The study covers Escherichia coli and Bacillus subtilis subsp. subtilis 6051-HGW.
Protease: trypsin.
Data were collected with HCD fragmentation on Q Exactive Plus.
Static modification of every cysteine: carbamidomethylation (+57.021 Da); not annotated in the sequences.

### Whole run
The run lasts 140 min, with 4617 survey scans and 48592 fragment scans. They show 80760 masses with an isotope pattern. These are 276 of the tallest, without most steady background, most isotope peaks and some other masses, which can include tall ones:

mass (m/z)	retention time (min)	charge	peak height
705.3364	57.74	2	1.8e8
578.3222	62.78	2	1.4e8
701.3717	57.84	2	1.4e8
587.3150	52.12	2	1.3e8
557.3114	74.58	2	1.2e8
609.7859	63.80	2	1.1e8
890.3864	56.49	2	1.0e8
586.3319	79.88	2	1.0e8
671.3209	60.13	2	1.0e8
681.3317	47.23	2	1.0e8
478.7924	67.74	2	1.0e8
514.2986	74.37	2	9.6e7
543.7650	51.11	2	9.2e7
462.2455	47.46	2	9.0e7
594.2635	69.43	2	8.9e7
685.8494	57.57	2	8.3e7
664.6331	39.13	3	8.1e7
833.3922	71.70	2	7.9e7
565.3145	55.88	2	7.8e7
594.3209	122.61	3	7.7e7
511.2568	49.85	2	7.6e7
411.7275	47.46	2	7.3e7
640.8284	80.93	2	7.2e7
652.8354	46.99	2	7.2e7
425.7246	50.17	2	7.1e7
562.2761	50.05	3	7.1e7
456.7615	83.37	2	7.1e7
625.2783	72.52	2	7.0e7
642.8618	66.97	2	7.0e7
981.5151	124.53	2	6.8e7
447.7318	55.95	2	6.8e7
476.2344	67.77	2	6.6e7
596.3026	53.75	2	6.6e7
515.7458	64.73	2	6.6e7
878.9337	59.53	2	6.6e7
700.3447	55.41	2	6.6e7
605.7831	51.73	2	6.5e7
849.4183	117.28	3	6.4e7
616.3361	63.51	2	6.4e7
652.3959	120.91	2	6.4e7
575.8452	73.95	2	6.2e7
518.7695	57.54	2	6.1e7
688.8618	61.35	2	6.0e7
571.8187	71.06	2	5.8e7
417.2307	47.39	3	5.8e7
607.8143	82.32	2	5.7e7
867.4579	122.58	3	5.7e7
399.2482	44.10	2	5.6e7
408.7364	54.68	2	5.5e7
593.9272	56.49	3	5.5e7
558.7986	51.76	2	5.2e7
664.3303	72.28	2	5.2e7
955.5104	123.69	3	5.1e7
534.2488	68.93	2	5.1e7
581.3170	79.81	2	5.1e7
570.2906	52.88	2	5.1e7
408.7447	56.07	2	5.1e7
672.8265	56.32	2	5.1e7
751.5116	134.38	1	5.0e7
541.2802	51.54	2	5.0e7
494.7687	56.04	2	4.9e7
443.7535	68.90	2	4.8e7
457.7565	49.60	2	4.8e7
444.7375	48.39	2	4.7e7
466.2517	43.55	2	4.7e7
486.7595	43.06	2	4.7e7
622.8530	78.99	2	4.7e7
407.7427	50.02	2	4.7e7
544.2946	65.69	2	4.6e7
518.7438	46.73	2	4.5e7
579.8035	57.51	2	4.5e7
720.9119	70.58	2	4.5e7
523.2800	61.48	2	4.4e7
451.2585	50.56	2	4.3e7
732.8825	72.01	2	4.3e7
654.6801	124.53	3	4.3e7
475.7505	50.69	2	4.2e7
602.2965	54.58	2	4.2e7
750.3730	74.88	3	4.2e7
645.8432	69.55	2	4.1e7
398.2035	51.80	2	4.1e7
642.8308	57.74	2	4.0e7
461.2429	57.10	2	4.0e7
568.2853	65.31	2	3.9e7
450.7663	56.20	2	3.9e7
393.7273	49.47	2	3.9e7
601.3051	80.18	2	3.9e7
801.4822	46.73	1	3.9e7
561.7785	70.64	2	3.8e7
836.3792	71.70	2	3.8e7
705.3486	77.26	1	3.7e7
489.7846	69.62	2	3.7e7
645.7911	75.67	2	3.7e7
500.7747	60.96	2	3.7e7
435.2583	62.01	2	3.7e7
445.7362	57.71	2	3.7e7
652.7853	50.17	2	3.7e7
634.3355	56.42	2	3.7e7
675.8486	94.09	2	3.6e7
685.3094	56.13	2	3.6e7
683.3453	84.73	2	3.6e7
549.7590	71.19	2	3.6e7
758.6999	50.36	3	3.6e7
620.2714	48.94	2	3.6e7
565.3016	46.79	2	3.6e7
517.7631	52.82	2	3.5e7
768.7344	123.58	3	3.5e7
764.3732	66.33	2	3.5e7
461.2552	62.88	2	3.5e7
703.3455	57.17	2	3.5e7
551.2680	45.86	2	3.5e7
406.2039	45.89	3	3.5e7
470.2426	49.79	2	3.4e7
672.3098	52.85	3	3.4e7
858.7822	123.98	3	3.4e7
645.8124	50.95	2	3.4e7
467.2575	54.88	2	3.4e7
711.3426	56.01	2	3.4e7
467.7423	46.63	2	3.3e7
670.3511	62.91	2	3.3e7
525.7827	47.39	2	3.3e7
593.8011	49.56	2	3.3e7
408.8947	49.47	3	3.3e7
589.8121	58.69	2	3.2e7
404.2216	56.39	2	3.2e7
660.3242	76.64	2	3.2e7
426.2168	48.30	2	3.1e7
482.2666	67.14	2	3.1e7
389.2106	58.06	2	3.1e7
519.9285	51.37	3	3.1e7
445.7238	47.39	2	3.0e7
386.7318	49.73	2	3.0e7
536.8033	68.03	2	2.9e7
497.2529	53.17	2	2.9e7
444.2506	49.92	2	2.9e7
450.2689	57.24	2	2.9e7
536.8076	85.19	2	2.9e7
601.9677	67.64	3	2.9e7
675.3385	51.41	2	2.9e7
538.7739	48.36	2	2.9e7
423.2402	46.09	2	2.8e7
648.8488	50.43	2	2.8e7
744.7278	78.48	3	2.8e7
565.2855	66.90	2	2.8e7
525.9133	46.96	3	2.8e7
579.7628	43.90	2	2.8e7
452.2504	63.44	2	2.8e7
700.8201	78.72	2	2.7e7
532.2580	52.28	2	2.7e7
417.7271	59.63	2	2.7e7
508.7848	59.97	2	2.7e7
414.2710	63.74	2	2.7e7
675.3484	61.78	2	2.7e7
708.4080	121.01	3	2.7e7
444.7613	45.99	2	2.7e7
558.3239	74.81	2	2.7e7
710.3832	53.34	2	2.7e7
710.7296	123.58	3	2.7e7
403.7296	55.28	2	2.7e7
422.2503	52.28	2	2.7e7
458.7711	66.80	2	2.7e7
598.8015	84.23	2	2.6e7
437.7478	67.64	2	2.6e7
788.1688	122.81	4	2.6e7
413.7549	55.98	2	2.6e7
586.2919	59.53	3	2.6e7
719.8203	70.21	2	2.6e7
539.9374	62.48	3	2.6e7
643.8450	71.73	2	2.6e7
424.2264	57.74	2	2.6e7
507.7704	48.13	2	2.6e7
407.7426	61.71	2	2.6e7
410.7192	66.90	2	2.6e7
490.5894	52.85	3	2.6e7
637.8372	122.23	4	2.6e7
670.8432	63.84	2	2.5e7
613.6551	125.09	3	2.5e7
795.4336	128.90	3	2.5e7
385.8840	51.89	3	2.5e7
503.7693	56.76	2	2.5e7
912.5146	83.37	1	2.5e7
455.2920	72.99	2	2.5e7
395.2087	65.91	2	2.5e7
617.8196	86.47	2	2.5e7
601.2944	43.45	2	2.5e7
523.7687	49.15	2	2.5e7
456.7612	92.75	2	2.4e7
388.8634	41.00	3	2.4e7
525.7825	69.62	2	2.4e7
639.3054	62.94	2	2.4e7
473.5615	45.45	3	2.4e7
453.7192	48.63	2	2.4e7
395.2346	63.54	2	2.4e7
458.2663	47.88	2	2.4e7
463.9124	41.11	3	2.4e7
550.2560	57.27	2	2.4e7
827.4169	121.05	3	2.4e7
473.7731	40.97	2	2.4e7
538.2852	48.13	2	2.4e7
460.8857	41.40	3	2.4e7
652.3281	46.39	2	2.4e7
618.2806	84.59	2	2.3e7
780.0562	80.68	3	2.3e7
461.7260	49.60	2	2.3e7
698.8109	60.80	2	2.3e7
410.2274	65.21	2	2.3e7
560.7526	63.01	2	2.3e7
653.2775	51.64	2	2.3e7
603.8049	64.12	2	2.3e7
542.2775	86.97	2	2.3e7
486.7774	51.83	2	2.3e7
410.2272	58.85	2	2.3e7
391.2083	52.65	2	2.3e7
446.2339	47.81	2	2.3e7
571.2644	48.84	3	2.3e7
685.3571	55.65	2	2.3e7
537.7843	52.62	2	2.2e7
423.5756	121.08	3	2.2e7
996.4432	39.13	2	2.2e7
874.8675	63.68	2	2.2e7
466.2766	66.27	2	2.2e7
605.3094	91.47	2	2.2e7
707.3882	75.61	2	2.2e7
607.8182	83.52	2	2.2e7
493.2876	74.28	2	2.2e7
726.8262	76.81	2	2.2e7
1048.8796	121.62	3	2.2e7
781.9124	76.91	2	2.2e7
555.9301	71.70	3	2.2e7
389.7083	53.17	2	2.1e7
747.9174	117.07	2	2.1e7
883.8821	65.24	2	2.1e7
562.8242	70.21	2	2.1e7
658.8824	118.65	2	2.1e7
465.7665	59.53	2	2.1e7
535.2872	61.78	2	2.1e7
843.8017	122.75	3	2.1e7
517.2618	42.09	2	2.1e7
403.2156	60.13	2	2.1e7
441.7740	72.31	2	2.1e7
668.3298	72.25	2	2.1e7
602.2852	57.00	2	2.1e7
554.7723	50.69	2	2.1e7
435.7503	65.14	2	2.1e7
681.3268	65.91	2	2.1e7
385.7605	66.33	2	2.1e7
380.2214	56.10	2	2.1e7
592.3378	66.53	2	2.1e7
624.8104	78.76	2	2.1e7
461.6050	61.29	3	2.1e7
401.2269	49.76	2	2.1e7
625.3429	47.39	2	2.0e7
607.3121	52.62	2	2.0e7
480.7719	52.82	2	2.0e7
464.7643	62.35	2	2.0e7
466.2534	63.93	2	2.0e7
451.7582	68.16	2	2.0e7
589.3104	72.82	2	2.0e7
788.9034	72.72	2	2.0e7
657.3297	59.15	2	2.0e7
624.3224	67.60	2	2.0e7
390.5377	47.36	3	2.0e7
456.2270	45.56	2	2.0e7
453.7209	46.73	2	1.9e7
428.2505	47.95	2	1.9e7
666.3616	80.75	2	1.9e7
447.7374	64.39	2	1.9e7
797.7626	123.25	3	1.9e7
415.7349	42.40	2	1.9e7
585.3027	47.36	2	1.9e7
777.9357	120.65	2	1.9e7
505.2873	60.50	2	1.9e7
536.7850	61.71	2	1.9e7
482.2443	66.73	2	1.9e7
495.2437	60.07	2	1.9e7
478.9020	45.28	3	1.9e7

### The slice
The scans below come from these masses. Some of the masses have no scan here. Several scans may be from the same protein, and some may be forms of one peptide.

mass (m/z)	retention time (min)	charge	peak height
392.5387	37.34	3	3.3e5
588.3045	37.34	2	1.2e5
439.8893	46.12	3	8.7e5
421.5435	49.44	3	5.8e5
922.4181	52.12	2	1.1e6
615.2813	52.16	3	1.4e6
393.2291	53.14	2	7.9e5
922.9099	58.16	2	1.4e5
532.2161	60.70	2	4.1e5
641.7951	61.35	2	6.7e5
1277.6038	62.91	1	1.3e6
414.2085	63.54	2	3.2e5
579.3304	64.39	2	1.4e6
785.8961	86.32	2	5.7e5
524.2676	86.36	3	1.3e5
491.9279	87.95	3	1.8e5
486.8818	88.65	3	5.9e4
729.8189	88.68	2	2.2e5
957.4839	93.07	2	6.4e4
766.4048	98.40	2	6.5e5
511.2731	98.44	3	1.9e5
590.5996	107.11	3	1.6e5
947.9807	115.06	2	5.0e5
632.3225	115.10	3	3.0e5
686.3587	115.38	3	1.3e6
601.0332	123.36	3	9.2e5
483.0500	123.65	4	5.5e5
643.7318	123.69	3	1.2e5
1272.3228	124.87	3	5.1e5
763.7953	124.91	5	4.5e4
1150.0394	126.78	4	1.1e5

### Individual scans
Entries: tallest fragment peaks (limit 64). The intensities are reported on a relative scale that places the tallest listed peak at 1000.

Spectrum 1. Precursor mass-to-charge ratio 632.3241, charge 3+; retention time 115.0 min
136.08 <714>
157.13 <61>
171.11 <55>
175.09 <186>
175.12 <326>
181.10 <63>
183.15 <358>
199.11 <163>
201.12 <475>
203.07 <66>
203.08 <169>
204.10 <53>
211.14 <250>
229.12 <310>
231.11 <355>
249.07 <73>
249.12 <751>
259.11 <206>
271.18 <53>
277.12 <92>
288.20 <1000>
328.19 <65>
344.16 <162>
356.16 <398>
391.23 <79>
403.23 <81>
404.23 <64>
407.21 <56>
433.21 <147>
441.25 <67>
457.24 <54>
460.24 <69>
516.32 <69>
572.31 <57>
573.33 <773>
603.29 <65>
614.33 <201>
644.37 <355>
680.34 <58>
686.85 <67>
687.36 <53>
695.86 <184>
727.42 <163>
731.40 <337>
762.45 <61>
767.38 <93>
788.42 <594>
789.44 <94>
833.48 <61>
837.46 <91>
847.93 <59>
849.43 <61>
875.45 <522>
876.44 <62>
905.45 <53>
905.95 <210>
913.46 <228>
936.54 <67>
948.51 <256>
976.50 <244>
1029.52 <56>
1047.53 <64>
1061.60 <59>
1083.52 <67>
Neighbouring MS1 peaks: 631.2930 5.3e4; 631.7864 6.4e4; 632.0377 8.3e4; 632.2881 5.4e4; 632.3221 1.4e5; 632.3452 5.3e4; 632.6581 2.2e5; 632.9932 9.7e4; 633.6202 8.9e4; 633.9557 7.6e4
Sequence: EFPLPTYATSGSAGLDLR
Match confidence: 99%
Interpreted peaks: [(288.20, "y2"), (573.33, "y5"), (249.12, "a2"), (136.08, "immonium Y"), (788.42, "y8"), (875.45, "y9"), (201.12, "internal LD-CO"), (356.16, "b3-H2O"), (183.15, "internal PL-CO"), (644.37, "y6"), (731.40, "y7"), (175.12, "y1"), (229.12, "internal LD"), (211.14, "internal PL"), (976.50, "y10"), (259.11, "b2-H2O"), (695.86, "y14-H2O(2+)"), (199.11, "internal PT"), (433.21, "internal PTYA"), (277.12, "b2"), (403.23, "y3"), (516.32, "y4"), (1047.53, "y11"), (181.10, "internal PT-H2O"), (572.31, "internal PLPTY"), (1029.52, "y11-H2O"), (171.11, "internal GL"), (271.18, "y2-NH3")]

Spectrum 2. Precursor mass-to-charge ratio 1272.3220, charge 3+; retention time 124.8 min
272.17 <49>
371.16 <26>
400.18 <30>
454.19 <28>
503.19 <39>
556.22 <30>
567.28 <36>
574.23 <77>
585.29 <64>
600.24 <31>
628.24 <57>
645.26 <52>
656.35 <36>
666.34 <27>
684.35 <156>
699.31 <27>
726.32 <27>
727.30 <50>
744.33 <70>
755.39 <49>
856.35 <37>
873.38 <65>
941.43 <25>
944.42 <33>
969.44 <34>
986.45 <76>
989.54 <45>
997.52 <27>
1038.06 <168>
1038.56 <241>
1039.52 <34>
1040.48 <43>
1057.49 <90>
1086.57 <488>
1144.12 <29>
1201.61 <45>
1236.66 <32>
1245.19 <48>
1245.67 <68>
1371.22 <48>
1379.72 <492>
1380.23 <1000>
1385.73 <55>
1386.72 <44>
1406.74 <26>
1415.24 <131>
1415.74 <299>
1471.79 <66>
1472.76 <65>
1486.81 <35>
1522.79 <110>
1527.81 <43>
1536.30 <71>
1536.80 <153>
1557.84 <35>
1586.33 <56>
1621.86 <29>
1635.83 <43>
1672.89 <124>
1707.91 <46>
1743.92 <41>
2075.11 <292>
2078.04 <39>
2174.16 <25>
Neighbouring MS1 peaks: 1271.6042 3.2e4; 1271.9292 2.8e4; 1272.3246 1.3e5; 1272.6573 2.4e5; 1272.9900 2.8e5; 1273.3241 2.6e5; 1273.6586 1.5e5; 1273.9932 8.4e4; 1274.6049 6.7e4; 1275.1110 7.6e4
Sequence: ACLNDAVELAPGDTTLVPTGLAIHIADPSLAAMMLPR
Match confidence: 90%
Interpreted peaks: [(1380.23, "y27(2+) M+1"), (1379.72, "y27(2+)"), (1086.57, "y10"), (1415.74, "y28(2+) M+1"), (2075.11, "y20"), (1038.56, "y20(2+) M+1"), (1038.06, "y20(2+)"), (684.35, "y13-H2O(2+)"), (1536.80, "y30(2+) M+1"), (1415.24, "y28(2+)"), (1522.79, "y14"), (1057.49, "b10"), (574.23, "b5"), (986.45, "b9"), (1536.30, "y30(2+)"), (744.33, "b7"), (1471.79, "y29(2+)"), (873.38, "b8"), (585.29, "internal PGDTTL"), (628.24, "b6-NH3"), (1385.73, "y13"), (645.26, "b6"), (727.30, "b7-NH3"), (272.17, "y2"), (1371.22, "y27-NH3(2+)"), (1245.19, "y24(2+)"), (1201.61, "y11"), (989.54, "y9"), (1527.81, "y30-NH3(2+)"), (1040.48, "b10-NH3"), (503.19, "internal CLND"), (856.35, "b8-NH3"), (969.44, "b9-NH3"), (1236.66, "y24-NH3(2+)"), (556.22, "b5-H2O"), (400.18, "internal NDAV"), (1144.12, "y22(2+)"), (726.32, "b7-H2O"), (371.16, "internal PGDT"), (1406.74, "y28-NH3(2+)"), (2174.16, "y21")]

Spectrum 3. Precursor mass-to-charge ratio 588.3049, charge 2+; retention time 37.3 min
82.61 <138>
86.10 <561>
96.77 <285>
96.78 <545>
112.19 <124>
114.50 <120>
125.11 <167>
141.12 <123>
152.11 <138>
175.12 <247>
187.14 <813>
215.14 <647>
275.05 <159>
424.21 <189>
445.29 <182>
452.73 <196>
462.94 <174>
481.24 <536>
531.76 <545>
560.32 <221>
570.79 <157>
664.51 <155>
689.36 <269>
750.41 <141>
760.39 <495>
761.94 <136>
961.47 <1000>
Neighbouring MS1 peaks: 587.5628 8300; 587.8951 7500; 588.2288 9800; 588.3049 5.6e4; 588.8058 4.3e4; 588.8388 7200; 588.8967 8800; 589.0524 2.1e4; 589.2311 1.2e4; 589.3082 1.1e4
Sequence: LTGGSAEDAAKR
Match confidence: 99%
Interpreted peaks: [(961.47, "y10"), (187.14, "a2"), (215.14, "b2"), (86.10, "immonium L/I"), (531.76, "y11(2+)"), (481.24, "y10(2+)"), (760.39, "y7"), (689.36, "y6"), (175.12, "y1"), (560.32, "y5"), (452.73, "y9(2+)"), (424.21, "y8(2+)"), (445.29, "y4")]

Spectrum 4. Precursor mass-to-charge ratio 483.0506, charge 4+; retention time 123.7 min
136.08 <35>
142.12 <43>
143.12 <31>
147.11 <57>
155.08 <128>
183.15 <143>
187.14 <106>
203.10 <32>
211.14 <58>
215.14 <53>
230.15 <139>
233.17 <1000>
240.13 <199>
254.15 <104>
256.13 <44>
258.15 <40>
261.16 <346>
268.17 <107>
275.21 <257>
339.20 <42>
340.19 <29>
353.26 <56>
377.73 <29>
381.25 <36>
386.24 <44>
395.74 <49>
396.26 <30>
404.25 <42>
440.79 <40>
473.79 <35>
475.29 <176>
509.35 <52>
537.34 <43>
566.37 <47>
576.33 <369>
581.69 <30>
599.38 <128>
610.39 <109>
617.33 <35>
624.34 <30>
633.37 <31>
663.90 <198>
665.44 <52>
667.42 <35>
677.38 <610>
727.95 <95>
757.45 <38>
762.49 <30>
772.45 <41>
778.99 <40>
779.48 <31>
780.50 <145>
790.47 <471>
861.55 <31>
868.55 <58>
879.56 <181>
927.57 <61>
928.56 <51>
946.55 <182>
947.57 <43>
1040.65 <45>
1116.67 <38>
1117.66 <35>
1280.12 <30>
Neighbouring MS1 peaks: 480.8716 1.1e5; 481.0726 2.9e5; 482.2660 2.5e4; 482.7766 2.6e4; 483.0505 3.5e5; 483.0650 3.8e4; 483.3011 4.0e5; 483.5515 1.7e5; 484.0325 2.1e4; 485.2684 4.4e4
Sequence: LFLTKPLGIGVLTTAEKK
Match confidence: 99%
Interpreted peaks: [(233.17, "a2"), (677.38, "y6"), (790.47, "y7"), (576.33, "y5"), (261.16, "b2"), (275.21, "y2"), (240.13, "internal EK-H2O"), (663.90, "y13(2+)"), (946.55, "y9"), (475.29, "b4"), (183.15, "internal PL-CO"), (230.15, "internal TK"), (268.17, "internal PLG"), (187.14, "internal LT-CO"), (727.95, "b14(2+)"), (211.14, "internal PL"), (147.11, "y1"), (215.14, "internal LT"), (395.74, "y7(2+)"), (1040.65, "b10"), (386.24, "y3-H2O"), (537.34, "internal PLGIGV"), (404.25, "y3"), (339.20, "y6(2+)"), (772.45, "y7-H2O"), (258.15, "internal EK"), (1116.67, "y11"), (381.25, "internal PLGI"), (473.79, "y9(2+)"), (203.10, "internal TT"), (396.26, "internal KPLG")]

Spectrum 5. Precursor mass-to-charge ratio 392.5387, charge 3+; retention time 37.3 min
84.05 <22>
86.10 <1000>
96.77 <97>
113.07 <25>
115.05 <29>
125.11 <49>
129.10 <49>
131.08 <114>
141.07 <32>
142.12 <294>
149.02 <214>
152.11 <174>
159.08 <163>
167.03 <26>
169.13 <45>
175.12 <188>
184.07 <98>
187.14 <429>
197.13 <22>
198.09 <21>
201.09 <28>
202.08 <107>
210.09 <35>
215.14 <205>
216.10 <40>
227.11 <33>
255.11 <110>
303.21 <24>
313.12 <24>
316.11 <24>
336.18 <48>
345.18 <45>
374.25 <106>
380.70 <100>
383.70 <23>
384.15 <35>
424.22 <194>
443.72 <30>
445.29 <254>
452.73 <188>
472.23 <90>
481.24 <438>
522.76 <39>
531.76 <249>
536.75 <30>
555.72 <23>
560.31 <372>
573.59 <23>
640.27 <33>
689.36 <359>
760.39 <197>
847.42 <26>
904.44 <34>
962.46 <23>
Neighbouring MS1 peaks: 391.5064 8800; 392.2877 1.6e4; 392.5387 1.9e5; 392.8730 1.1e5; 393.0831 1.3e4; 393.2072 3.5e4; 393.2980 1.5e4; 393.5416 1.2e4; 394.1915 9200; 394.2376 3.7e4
The same neutral mass as scan 3, at another charge and at about the same time. Shared peaks include that scan's y4, y5, y6, y7, y8(2+), y9(2+), y10(2+) and y11(2+).
Sequence: LTGGSAEDAAKR
Match confidence: 99%
Interpreted peaks: [(86.10, "immonium L/I"), (481.24, "y10(2+)"), (187.14, "a2"), (560.31, "y5"), (689.36, "y6"), (445.29, "y4"), (531.76, "y11(2+)"), (215.14, "b2"), (760.39, "y7"), (424.22, "y8(2+)"), (175.12, "y1"), (452.73, "y9(2+)"), (159.08, "internal TG"), (131.08, "internal TG-CO"), (202.08, "internal GGS"), (374.25, "y3"), (380.70, "y7(2+)"), (184.07, "internal GGS-H2O"), (472.23, "y10-H2O(2+)"), (336.18, "y6-H2O(2+)"), (345.18, "y6(2+)"), (216.10, "internal TGG"), (522.76, "y11-H2O(2+)"), (141.07, "internal TG-H2O"), (443.72, "y9-H2O(2+)"), (115.05, "internal GG"), (201.09, "internal AE"), (847.42, "y8"), (303.21, "y2"), (316.11, "internal AED"), (84.05, "immonium E-H2O"), (197.13, "b2-H2O"), (198.09, "internal TGG-H2O")]

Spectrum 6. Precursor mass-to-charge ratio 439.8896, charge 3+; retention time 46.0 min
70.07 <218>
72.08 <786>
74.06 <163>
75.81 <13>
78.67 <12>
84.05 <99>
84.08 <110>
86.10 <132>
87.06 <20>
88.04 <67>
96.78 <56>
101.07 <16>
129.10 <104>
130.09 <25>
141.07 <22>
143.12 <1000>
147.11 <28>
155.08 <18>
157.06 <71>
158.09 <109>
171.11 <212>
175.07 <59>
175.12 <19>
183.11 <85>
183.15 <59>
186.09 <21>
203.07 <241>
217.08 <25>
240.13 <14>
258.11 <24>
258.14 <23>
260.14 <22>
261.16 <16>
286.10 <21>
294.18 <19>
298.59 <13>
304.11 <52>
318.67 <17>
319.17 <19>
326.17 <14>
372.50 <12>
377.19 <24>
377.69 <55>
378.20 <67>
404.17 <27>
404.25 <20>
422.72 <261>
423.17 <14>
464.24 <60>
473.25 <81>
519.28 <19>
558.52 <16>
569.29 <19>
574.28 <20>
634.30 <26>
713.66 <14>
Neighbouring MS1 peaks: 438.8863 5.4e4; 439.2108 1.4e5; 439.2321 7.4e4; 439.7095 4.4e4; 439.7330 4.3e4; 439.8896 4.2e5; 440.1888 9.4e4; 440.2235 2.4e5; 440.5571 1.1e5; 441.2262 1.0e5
Sequence: AVSDTPLDDKEK
Match confidence: 99%
Interpreted peaks: [(143.12, "a2"), (72.08, "immonium V"), (422.72, "y7(2+)"), (203.07, "internal SD"), (70.07, "immonium P"), (171.11, "b2"), (74.06, "y1(2+)"), (86.10, "immonium L/I"), (84.08, "immonium K-NH3"), (129.10, "y1-H2O"), (84.05, "immonium E-H2O"), (473.25, "y8(2+)"), (88.04, "immonium D"), (464.24, "y8-H2O(2+)"), (175.07, "internal SD-CO"), (304.11, "internal SDT"), (147.11, "y1"), (634.30, "y5"), (130.09, "y1-NH3"), (217.08, "internal DT"), (258.14, "b3"), (260.14, "y4(2+)"), (286.10, "internal SDT-H2O"), (404.25, "y3"), (574.28, "y10(2+)"), (519.28, "y4"), (326.17, "internal PLD"), (240.13, "b3-H2O")]

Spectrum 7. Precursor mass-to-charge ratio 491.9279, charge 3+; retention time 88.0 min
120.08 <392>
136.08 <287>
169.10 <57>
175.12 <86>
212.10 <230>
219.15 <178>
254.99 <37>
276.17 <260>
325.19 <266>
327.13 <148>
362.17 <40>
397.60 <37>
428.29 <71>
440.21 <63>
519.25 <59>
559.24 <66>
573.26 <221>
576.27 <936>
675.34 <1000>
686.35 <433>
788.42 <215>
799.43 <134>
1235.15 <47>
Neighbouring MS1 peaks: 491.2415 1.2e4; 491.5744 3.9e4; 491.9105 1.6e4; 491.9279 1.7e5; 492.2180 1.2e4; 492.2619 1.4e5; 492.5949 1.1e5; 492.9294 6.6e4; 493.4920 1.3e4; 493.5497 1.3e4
Sequence: FVDPNLLVGNETR
Match confidence: 99%
Interpreted peaks: [(675.34, "y6"), (576.27, "y5"), (686.35, "b6"), (120.08, "immonium F"), (325.19, "internal PNL"), (276.17, "y2"), (212.10, "internal PN"), (573.26, "b5"), (788.42, "y7"), (219.15, "a2"), (327.13, "internal DPN"), (799.43, "b7"), (175.12, "y1"), (559.24, "y5-NH3"), (440.21, "internal DPNL"), (519.25, "y4"), (362.17, "b3")]

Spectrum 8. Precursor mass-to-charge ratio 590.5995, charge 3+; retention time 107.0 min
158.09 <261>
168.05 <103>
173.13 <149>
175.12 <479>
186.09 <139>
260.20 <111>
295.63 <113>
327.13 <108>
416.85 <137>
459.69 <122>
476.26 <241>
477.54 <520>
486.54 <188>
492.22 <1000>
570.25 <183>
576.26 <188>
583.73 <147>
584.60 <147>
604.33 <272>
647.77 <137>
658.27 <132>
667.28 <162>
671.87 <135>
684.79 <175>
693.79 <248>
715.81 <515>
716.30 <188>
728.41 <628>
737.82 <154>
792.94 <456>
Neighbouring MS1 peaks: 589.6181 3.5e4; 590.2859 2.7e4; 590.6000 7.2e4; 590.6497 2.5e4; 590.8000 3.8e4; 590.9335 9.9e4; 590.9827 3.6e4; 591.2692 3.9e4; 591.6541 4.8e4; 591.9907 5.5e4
Sequence: unknown

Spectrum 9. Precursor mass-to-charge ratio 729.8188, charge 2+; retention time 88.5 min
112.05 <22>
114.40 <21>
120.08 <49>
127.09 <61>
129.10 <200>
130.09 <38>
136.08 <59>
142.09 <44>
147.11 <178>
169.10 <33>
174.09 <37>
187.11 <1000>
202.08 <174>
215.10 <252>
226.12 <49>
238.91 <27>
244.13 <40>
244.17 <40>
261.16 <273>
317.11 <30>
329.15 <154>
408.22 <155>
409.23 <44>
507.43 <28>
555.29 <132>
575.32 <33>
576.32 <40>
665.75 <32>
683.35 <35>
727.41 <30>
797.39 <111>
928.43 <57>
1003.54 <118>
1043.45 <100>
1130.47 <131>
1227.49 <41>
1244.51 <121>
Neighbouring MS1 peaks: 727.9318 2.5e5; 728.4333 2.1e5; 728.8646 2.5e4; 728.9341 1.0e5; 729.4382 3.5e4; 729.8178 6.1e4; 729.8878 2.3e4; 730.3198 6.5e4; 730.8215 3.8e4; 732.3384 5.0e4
Sequence: DVNSDMNQFFNK
Match confidence: 99%
Interpreted peaks: [(187.11, "a2"), (261.16, "y2"), (215.10, "b2"), (129.10, "y1-H2O"), (147.11, "y1"), (202.08, "internal NS"), (408.22, "y3"), (329.15, "b3"), (555.29, "y4"), (1130.47, "y9"), (797.39, "y6"), (1043.45, "y8"), (928.43, "y7"), (120.08, "immonium F"), (1227.49, "y10-NH3"), (244.13, "y2-NH3"), (130.09, "y1-NH3"), (174.09, "internal NS-CO"), (683.35, "y5"), (317.11, "internal NSD")]

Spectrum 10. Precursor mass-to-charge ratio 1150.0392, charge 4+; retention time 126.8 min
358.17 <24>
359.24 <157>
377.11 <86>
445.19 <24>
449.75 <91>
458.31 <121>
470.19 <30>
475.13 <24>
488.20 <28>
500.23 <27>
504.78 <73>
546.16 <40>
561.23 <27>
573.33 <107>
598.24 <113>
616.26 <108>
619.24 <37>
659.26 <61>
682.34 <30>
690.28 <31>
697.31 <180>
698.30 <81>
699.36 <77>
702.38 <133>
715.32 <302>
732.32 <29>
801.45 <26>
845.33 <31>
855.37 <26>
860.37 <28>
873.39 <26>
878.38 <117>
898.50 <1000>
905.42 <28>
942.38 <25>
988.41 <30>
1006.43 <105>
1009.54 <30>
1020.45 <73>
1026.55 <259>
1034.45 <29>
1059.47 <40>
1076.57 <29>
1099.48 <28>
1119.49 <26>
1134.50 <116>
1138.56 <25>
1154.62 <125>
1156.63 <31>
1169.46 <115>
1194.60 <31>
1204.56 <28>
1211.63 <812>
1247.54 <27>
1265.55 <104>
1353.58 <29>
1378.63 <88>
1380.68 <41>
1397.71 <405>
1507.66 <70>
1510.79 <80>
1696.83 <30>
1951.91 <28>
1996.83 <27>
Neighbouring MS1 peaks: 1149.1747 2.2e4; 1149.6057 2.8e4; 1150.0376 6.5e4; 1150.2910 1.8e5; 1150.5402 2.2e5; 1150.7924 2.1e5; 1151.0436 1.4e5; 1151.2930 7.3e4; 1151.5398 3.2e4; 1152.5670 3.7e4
Sequence: EETQQVYQQMLECTDIAFLTLDDEDALWGQQPVEDVIAR
Match confidence: 99%
Interpreted peaks: [(898.50, "y8"), (1211.63, "y11"), (1397.71, "y12"), (715.32, "b6"), (1026.55, "y9"), (697.31, "b6-H2O"), (359.24, "y3"), (702.38, "y6"), (1154.62, "y10"), (458.31, "y4"), (878.38, "b7"), (1134.50, "b9"), (598.24, "b5-H2O"), (616.26, "b5"), (573.33, "y5"), (1006.43, "b8"), (1265.55, "b10"), (449.75, "y8(2+)"), (1378.63, "b11"), (377.11, "internal CTD"), (698.30, "b6-NH3"), (1510.79, "y13"), (699.36, "y12(2+)"), (504.78, "y9-H2O(2+)"), (1507.66, "b12"), (1380.68, "y12-NH3"), (1194.60, "y11-NH3"), (1696.83, "y15"), (1009.54, "y9-NH3"), (470.19, "b4-H2O"), (860.37, "b7-H2O"), (488.20, "b4"), (500.23, "internal WGQQ"), (1996.83, "b16"), (1247.54, "b10-H2O"), (801.45, "y7"), (445.19, "internal TLDD"), (358.17, "internal TQQ"), (475.13, "internal DDED")]

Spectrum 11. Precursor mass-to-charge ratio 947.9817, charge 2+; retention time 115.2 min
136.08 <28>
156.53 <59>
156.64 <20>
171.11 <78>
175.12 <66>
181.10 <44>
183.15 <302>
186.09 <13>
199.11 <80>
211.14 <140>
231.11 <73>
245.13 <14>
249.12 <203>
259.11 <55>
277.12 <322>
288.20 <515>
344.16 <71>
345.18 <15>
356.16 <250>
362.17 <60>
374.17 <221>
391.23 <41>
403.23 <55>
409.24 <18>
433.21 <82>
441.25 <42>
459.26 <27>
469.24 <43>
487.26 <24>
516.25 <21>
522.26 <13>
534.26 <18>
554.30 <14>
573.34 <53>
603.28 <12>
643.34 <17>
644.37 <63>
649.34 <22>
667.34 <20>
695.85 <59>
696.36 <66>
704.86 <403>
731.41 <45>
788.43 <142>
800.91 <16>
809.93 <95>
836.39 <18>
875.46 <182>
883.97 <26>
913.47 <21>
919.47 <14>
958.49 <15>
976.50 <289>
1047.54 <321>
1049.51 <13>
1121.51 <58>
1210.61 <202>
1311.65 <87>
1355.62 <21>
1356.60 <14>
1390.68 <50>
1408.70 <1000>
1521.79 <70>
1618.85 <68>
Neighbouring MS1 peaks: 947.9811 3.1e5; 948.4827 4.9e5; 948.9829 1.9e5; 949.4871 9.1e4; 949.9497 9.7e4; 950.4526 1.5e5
The same neutral mass as scan 1, at another charge and at about the same time. The peaks in common include that scan's y3, y5, y6, y7, y8, y9, y10 and y11.
Sequence: EFPLPTYATSGSAGLDLR
Match confidence: 99%
Interpreted peaks: [(1408.70, "y14"), (288.20, "y2"), (704.86, "y14(2+)"), (277.12, "b2"), (1047.54, "y11"), (183.15, "internal PL-CO"), (976.50, "y10"), (356.16, "b3-H2O"), (374.17, "b3"), (249.12, "a2"), (1210.61, "y12"), (875.46, "y9"), (788.43, "y8"), (211.14, "internal PL"), (809.93, "y16(2+)"), (1311.65, "y13"), (433.21, "internal PTYA"), (199.11, "internal PT"), (171.11, "internal GL"), (344.16, "internal PTY-H2O"), (1521.79, "y15"), (1618.85, "y16"), (175.12, "y1"), (696.36, "y14-H2O(2+) M+1"), (644.37, "y6"), (362.17, "internal PTY"), (695.85, "y14-H2O(2+)"), (403.23, "y3"), (259.11, "b2-H2O"), (573.34, "y5"), (1390.68, "y14-H2O"), (731.41, "y7"), (181.10, "internal PT-H2O"), (469.24, "b4-H2O"), (136.08, "immonium Y"), (459.26, "a4"), (487.26, "b4"), (667.34, "b6-H2O"), (534.26, "internal PTYAT"), (409.24, "internal PLPT"), (958.49, "y10-H2O"), (245.13, "internal FP")]

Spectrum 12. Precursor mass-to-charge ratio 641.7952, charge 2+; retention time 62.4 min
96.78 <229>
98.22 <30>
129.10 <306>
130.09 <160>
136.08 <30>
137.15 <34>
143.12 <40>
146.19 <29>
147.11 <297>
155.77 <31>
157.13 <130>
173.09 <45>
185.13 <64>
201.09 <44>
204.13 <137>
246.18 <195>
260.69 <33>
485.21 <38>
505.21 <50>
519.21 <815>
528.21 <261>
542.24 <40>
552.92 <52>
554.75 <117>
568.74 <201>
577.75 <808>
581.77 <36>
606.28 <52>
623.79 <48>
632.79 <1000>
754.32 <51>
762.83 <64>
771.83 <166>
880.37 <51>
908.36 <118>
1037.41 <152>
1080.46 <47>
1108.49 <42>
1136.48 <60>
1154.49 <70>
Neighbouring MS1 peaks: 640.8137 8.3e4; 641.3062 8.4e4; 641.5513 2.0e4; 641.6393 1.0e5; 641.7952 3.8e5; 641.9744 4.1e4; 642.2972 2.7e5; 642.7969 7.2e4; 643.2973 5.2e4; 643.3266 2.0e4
Sequence: not identified

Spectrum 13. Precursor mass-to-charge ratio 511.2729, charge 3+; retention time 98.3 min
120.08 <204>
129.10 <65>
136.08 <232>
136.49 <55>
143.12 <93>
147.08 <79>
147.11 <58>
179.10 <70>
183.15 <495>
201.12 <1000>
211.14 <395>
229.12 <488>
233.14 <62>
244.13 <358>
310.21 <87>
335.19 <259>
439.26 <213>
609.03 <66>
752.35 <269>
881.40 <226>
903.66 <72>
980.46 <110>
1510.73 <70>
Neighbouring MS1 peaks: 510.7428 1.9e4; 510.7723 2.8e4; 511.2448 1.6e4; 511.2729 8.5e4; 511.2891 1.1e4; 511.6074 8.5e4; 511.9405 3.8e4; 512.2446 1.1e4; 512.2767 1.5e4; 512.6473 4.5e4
Sequence: DLLPLVEGCTVSTK
Match confidence: 99%
Interpreted peaks: [(201.12, "a2"), (183.15, "internal LP-CO"), (229.12, "b2"), (211.14, "internal LP"), (752.35, "y7"), (335.19, "y3"), (881.40, "y8"), (439.26, "b4"), (980.46, "y9"), (310.21, "internal PLV"), (129.10, "y1-H2O"), (147.11, "y1")]

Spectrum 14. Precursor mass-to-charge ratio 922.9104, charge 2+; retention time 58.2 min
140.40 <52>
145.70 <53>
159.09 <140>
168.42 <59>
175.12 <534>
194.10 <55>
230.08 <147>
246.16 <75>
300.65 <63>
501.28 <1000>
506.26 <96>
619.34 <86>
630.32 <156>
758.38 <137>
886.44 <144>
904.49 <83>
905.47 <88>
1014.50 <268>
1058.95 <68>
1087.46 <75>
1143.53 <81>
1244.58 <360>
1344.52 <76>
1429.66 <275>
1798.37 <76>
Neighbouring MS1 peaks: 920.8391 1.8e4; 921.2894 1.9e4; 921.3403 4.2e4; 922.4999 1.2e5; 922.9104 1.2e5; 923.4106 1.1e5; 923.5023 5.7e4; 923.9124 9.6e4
Sequence: N(deam)NWGQTEQQQEPSAAR
Match confidence: 60%
Lower-ranked matches: NN(deam)WGQTEQQQEPSAAR [40%]
The doubt is over which residue is modified.
Interpreted peaks (first sequence): [(501.28, "y5"), (175.12, "y1"), (1244.58, "y11"), (1429.66, "y13"), (1014.50, "y9"), (630.32, "y6"), (230.08, "b2"), (886.44, "y8"), (159.09, "immonium W"), (758.38, "y7"), (1143.53, "y10"), (246.16, "y2")]

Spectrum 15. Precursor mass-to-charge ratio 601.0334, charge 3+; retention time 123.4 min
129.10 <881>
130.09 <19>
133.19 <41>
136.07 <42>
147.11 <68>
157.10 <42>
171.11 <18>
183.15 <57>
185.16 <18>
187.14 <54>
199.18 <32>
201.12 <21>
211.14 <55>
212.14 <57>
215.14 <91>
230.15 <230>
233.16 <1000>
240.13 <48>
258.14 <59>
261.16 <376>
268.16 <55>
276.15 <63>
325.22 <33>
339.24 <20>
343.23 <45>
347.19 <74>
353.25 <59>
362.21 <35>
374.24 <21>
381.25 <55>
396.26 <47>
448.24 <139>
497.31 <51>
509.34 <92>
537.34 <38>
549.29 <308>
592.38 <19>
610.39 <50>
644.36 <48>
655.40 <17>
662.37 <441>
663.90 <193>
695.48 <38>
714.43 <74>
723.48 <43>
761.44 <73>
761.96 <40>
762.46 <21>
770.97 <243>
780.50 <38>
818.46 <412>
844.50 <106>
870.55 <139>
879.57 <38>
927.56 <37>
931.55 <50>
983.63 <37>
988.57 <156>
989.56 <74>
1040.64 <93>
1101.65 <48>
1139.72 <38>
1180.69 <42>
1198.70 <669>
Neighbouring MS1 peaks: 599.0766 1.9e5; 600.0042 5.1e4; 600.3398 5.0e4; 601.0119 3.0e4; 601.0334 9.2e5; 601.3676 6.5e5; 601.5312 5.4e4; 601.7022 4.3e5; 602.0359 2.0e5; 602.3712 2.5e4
Compared with scan 4, this peptide measures about 128.09 Da lighter. Shared peaks include scan 4's b2, b10 and y1. Moved by the same mass: that scan's y3 to 276.15 (y2 here), y5 to 448.24 (y4 here), y6 to 549.29 (y5 here), y7 to 662.37 (y6 here), y9 to 818.46 (y8 here).
Sequence: LFLTKPLGIGVLTTAEK
Match confidence: 99%
Interpreted peaks: [(233.16, "a2"), (129.10, "y1-H2O"), (1198.70, "y12"), (662.37, "y6"), (818.46, "y8"), (261.16, "b2"), (549.29, "y5"), (770.97, "y15(2+)"), (230.15, "internal TK"), (663.90, "y13(2+)"), (988.57, "y10"), (448.24, "y4"), (870.55, "b8"), (844.50, "y16(2+)"), (1040.64, "b10"), (215.14, "internal LT"), (347.19, "y3"), (714.43, "y14(2+)"), (761.44, "y7"), (147.11, "y1"), (276.15, "y2"), (258.14, "y2-H2O"), (183.15, "internal PL-CO"), (212.14, "internal TK-H2O"), (268.16, "internal PLG"), (211.14, "internal PL"), (381.25, "internal PLGI"), (187.14, "internal LT-CO"), (931.55, "y9"), (1101.65, "y11"), (644.36, "y6-H2O"), (396.26, "internal KPLG"), (343.23, "internal LTK"), (1180.69, "y12-H2O"), (157.10, "internal GV"), (761.96, "y15-H2O(2+)"), (537.34, "internal PLGIGV"), (1139.72, "b11"), (983.63, "b9"), (362.21, "internal FLT"), (325.22, "internal LTK-H2O"), (374.24, "b3"), (762.46, "y15-NH3(2+)"), (339.24, "internal KPL"), (130.09, "y1-NH3"), (171.11, "internal LG")]

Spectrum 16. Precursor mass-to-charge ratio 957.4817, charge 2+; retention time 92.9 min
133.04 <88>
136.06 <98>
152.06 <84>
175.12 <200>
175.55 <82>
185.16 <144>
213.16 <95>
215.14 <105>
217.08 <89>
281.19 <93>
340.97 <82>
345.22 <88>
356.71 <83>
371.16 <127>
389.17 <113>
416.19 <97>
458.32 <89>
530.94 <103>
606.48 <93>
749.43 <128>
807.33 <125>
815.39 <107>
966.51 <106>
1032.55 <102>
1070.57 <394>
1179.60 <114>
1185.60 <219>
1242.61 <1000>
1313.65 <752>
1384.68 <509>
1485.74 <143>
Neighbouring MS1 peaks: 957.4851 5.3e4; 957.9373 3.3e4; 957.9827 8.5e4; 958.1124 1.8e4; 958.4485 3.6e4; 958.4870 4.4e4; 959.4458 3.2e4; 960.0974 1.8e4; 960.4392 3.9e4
Sequence: VIDTTAAGDSFSAGYLAVR
Match confidence: 99%
Interpreted peaks: [(1242.61, "y12"), (1313.65, "y13"), (1384.68, "y14"), (1070.57, "y10"), (1185.60, "y11"), (175.12, "y1"), (185.16, "a2"), (1485.74, "y15"), (749.43, "y7"), (966.51, "y9-NH3"), (213.16, "b2"), (458.32, "y4"), (217.08, "internal DT"), (345.22, "y3")]

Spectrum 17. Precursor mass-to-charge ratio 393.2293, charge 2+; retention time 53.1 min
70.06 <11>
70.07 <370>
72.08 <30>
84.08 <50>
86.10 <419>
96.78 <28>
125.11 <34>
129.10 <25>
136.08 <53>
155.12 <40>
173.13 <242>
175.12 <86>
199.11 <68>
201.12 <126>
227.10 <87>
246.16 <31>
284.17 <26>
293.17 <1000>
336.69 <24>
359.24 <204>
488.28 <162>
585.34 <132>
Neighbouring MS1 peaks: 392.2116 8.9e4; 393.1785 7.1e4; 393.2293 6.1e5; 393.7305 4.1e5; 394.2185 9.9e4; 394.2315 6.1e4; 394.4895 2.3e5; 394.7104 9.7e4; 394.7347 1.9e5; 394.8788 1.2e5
Sequence: LSPEIAR
Match confidence: 99%
Interpreted peaks: [(293.17, "y5(2+)"), (86.10, "immonium L/I"), (70.07, "immonium P"), (173.13, "a2"), (359.24, "y3"), (488.28, "y4"), (585.34, "y5"), (201.12, "b2"), (227.10, "internal PE"), (175.12, "y1"), (199.11, "internal PE-CO"), (246.16, "y2"), (284.17, "y5-H2O(2+)"), (336.69, "y6(2+)")]

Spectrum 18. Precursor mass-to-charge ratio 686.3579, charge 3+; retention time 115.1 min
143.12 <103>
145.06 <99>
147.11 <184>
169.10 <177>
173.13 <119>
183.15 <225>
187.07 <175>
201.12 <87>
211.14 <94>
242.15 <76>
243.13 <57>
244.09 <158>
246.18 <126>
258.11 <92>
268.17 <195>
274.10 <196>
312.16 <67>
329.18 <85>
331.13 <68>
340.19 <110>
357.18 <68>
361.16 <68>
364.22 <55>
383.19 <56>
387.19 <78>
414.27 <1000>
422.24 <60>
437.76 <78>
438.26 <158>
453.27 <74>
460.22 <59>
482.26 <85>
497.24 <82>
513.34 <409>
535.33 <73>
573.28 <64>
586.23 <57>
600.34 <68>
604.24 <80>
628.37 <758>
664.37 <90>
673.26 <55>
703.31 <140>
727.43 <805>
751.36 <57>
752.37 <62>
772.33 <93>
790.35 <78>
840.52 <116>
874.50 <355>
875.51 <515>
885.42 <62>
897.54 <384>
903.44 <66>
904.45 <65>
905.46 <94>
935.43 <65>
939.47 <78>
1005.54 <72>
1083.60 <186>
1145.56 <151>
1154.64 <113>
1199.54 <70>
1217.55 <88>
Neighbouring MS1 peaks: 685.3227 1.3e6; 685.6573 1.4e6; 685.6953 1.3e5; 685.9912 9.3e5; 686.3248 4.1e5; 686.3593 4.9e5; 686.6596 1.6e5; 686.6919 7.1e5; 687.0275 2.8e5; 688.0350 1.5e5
Sequence: GADSCLVSIAGEGLVDVPAVK
Match confidence: 99%
Interpreted peaks: [(414.27, "y4"), (727.43, "y7"), (628.37, "y6"), (513.34, "y5"), (897.54, "y9"), (268.17, "internal VPA"), (1083.60, "y11"), (147.11, "y1"), (169.10, "internal PA"), (187.07, "internal AD"), (244.09, "b3"), (703.31, "b7"), (246.18, "y2"), (173.13, "internal SI-CO"), (840.52, "y8"), (1154.64, "y12"), (772.33, "b8-H2O"), (258.11, "internal AGE"), (1217.55, "b13"), (201.12, "internal SI"), (329.18, "internal SIAG"), (604.24, "b6"), (242.15, "internal IAG"), (1199.54, "b13-H2O"), (357.18, "internal GEGL"), (331.13, "b4"), (361.16, "internal SCL"), (312.16, "internal DVP"), (885.42, "b9-H2O"), (460.22, "internal SCLV"), (586.23, "b6-H2O"), (383.19, "internal DVPA"), (364.22, "y7(2+)")]
Likely co-fragmented peptide: SGEIDMTNNSMPIELFQK, 3+, precursor 685.32. Ions: b2 145.06, b4 387.19, y3 422.24, y4 535.33, y5 664.37, y7 874.50

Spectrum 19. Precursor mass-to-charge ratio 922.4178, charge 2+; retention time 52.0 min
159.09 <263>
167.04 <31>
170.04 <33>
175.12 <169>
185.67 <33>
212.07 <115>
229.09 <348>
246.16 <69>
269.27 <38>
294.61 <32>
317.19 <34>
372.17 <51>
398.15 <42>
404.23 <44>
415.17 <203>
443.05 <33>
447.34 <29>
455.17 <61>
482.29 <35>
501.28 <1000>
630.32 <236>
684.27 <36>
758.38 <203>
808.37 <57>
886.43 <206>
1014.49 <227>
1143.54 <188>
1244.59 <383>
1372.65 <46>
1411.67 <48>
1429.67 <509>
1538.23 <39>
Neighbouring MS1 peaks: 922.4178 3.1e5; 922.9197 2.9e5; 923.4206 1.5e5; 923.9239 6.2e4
Sequence: NNWGQTEQQQEPSAAR
Match confidence: 99%
Interpreted peaks: [(501.28, "y5"), (1429.67, "y13"), (1244.59, "y11"), (229.09, "b2"), (159.09, "immonium W"), (630.32, "y6"), (1014.49, "y9"), (886.43, "y8"), (758.38, "y7"), (415.17, "b3"), (1143.54, "y10"), (175.12, "y1"), (212.07, "b2-NH3"), (246.16, "y2"), (455.17, "b4-NH3"), (808.37, "y14(2+)"), (372.17, "internal WGQ"), (1411.67, "y13-H2O"), (1372.65, "y12"), (404.23, "y4"), (398.15, "b3-NH3"), (684.27, "b6-NH3"), (317.19, "y3")]

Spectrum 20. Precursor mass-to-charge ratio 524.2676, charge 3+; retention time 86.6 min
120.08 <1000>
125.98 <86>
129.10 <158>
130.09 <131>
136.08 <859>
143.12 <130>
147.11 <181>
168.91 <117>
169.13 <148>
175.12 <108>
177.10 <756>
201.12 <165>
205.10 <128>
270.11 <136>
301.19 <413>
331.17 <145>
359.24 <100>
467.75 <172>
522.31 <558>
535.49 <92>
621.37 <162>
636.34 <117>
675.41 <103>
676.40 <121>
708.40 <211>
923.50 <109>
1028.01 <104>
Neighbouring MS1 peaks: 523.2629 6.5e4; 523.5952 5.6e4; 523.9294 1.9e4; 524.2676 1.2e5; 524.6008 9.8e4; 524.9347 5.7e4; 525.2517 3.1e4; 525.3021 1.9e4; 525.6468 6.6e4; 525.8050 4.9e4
Sequence: GFGGDTLNTSVYIAR
Match confidence: 99%
Interpreted peaks: [(120.08, "immonium F"), (136.08, "immonium Y"), (177.10, "a2"), (522.31, "y4"), (708.40, "y6"), (621.37, "y5"), (205.10, "b2"), (923.50, "y8"), (175.12, "y1"), (359.24, "y3")]

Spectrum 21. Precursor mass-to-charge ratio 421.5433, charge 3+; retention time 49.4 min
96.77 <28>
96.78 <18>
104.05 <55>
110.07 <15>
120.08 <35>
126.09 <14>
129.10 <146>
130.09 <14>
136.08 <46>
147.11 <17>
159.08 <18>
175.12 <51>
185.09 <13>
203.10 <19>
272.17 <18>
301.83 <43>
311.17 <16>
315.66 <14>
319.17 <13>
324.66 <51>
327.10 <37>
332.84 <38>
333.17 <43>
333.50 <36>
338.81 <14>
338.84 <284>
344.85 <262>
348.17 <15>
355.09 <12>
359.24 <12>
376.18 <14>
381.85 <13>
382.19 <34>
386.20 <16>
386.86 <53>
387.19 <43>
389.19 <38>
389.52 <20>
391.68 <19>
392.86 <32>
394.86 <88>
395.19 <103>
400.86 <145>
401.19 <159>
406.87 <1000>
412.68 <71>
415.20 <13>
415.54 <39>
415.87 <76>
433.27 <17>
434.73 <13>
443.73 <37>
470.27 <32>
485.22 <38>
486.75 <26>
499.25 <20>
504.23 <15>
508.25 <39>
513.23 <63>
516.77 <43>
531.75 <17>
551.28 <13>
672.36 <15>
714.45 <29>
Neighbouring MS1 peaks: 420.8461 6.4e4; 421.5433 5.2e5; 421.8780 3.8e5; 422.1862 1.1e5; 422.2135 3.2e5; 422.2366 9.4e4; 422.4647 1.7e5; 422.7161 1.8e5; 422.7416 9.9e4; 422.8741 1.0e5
Sequence: none found

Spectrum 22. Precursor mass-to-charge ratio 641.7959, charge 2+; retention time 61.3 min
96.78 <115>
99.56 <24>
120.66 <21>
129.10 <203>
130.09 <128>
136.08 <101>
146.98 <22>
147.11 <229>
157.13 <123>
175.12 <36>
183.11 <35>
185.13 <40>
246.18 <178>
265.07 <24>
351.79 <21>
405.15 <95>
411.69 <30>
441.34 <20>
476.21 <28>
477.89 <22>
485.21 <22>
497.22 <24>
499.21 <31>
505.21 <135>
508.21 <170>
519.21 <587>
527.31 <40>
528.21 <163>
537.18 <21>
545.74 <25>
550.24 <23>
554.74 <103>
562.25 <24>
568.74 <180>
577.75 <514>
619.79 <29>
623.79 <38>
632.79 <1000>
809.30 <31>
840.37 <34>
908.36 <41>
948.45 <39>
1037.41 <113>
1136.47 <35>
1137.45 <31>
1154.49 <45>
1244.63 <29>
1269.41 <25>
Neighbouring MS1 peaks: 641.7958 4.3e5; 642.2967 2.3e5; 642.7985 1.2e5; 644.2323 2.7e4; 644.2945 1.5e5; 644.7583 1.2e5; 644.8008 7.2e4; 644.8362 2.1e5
Sequence: unidentified

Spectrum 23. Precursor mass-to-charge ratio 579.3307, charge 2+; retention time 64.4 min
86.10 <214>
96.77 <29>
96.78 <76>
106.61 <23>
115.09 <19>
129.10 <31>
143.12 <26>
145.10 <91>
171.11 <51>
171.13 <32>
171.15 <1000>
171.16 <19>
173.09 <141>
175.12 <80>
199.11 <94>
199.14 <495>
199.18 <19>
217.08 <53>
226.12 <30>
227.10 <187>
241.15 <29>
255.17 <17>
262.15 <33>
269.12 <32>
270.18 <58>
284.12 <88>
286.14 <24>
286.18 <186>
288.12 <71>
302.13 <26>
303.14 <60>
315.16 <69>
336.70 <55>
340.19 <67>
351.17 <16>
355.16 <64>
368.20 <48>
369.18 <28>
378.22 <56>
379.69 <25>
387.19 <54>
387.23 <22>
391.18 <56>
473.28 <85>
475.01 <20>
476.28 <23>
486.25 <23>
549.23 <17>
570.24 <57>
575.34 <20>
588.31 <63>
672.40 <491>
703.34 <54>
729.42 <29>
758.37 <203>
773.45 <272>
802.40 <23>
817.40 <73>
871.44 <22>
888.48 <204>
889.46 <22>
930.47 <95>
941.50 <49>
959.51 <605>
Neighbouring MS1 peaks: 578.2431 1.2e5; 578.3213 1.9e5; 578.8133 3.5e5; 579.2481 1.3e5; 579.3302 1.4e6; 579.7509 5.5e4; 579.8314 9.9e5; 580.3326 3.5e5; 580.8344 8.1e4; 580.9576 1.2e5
Sequence: VVADTPVTISR
Match confidence: 99%
Interpreted peaks: [(171.15, "a2"), (959.51, "y9"), (199.14, "b2"), (672.40, "y6"), (773.45, "y7"), (86.10, "immonium L/I"), (888.48, "y8"), (199.11, "internal TP"), (175.12, "y1"), (288.12, "internal ADT"), (270.18, "b3"), (378.22, "y7-H2O(2+)"), (336.70, "y6(2+)"), (387.19, "internal VADT"), (217.08, "internal DT"), (171.11, "internal VA"), (941.50, "y9-H2O"), (262.15, "y2"), (143.12, "internal VA-CO"), (476.28, "y4"), (486.25, "b5"), (387.23, "y7(2+)"), (575.34, "y5")]

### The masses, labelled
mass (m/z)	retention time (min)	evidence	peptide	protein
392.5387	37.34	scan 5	LTGGSAEDAAKR	kdgK
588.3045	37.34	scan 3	LTGGSAEDAAKR	kdgK
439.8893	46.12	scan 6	AVSDTPLDDKEK	traH
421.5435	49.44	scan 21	unlabelled	-
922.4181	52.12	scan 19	NNWGQTEQQQEPSAAR	hslU
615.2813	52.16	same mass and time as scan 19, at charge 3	NNWGQTEQQQEPSAAR	hslU
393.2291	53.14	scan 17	LSPEIAR	selD (or a close relative)
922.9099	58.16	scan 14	N(deam)NWGQTEQQQEPSAAR (site uncertain)	hslU
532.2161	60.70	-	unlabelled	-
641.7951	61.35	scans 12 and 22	unlabelled	-
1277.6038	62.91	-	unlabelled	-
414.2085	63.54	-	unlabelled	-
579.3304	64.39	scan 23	VVADTPVTISR	traH
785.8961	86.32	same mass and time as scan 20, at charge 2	GFGGDTLNTSVYIAR	kdgK
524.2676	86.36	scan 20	GFGGDTLNTSVYIAR	kdgK
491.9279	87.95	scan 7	FVDPNLLVGNETR	selD
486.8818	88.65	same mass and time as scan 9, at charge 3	DVNSDMNQFFNK	traH
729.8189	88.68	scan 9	DVNSDMNQFFNK	traH
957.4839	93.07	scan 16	VIDTTAAGDSFSAGYLAVR	kdgK
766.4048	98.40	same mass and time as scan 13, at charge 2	DLLPLVEGCTVSTK	hslU
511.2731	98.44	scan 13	DLLPLVEGCTVSTK	hslU
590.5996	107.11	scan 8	unlabelled	-
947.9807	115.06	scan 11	EFPLPTYATSGSAGLDLR	dut
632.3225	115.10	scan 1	EFPLPTYATSGSAGLDLR	dut
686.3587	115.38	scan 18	GADSCLVSIAGEGLVDVPAVK	kdgK
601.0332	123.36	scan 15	LFLTKPLGIGVLTTAEK	selD
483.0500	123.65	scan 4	LFLTKPLGIGVLTTAEKK	selD
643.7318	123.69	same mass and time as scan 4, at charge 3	LFLTKPLGIGVLTTAEKK	selD
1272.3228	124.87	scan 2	ACLNDAVELAPGDTTLVPTGLAIHIADPSLAAMMLPR	dut
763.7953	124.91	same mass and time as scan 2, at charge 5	ACLNDAVELAPGDTTLVPTGLAIHIADPSLAAMMLPR	dut
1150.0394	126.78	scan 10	EETQQVYQQMLECTDIAFLTLDDEDALWGQQPVEDVIAR	kdgK

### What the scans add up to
- Scans 1, 2 and 11: 2 peptides of Deoxyuridine 5'-triphosphate nucleotidohydrolase (dut, P06968). These scans cover residues 17-71 of its 152 residues.
- Scans 3, 5, 10, 16, 18 and 20: 5 peptides of 2-dehydro-3-deoxygluconokinase (kdgK, P37647). These scans cover residues 25-39, 178-216, 230-250 and 256-286 of its 309 residues.
- Scans 4, 7, 15 and 17: 4 peptides of Selenide, water dikinase (selD, P16456). These scans cover residues 37-49, 113-119 and 174-191 of its 347 residues. 1 of the peptides could also come from a close relative.
- Scans 6, 9 and 23: 3 peptides of Protein TraH (traH, P15069). These scans cover residues 25-36, 293-303 and 322-333 of its 458 residues.
- Scans 13, 14 and 19: 2 peptides of ATP-dependent protease ATPase subunit HslU (hslU, P0A6H6). These scans cover residues 141-156 and 280-293 of its 443 residues.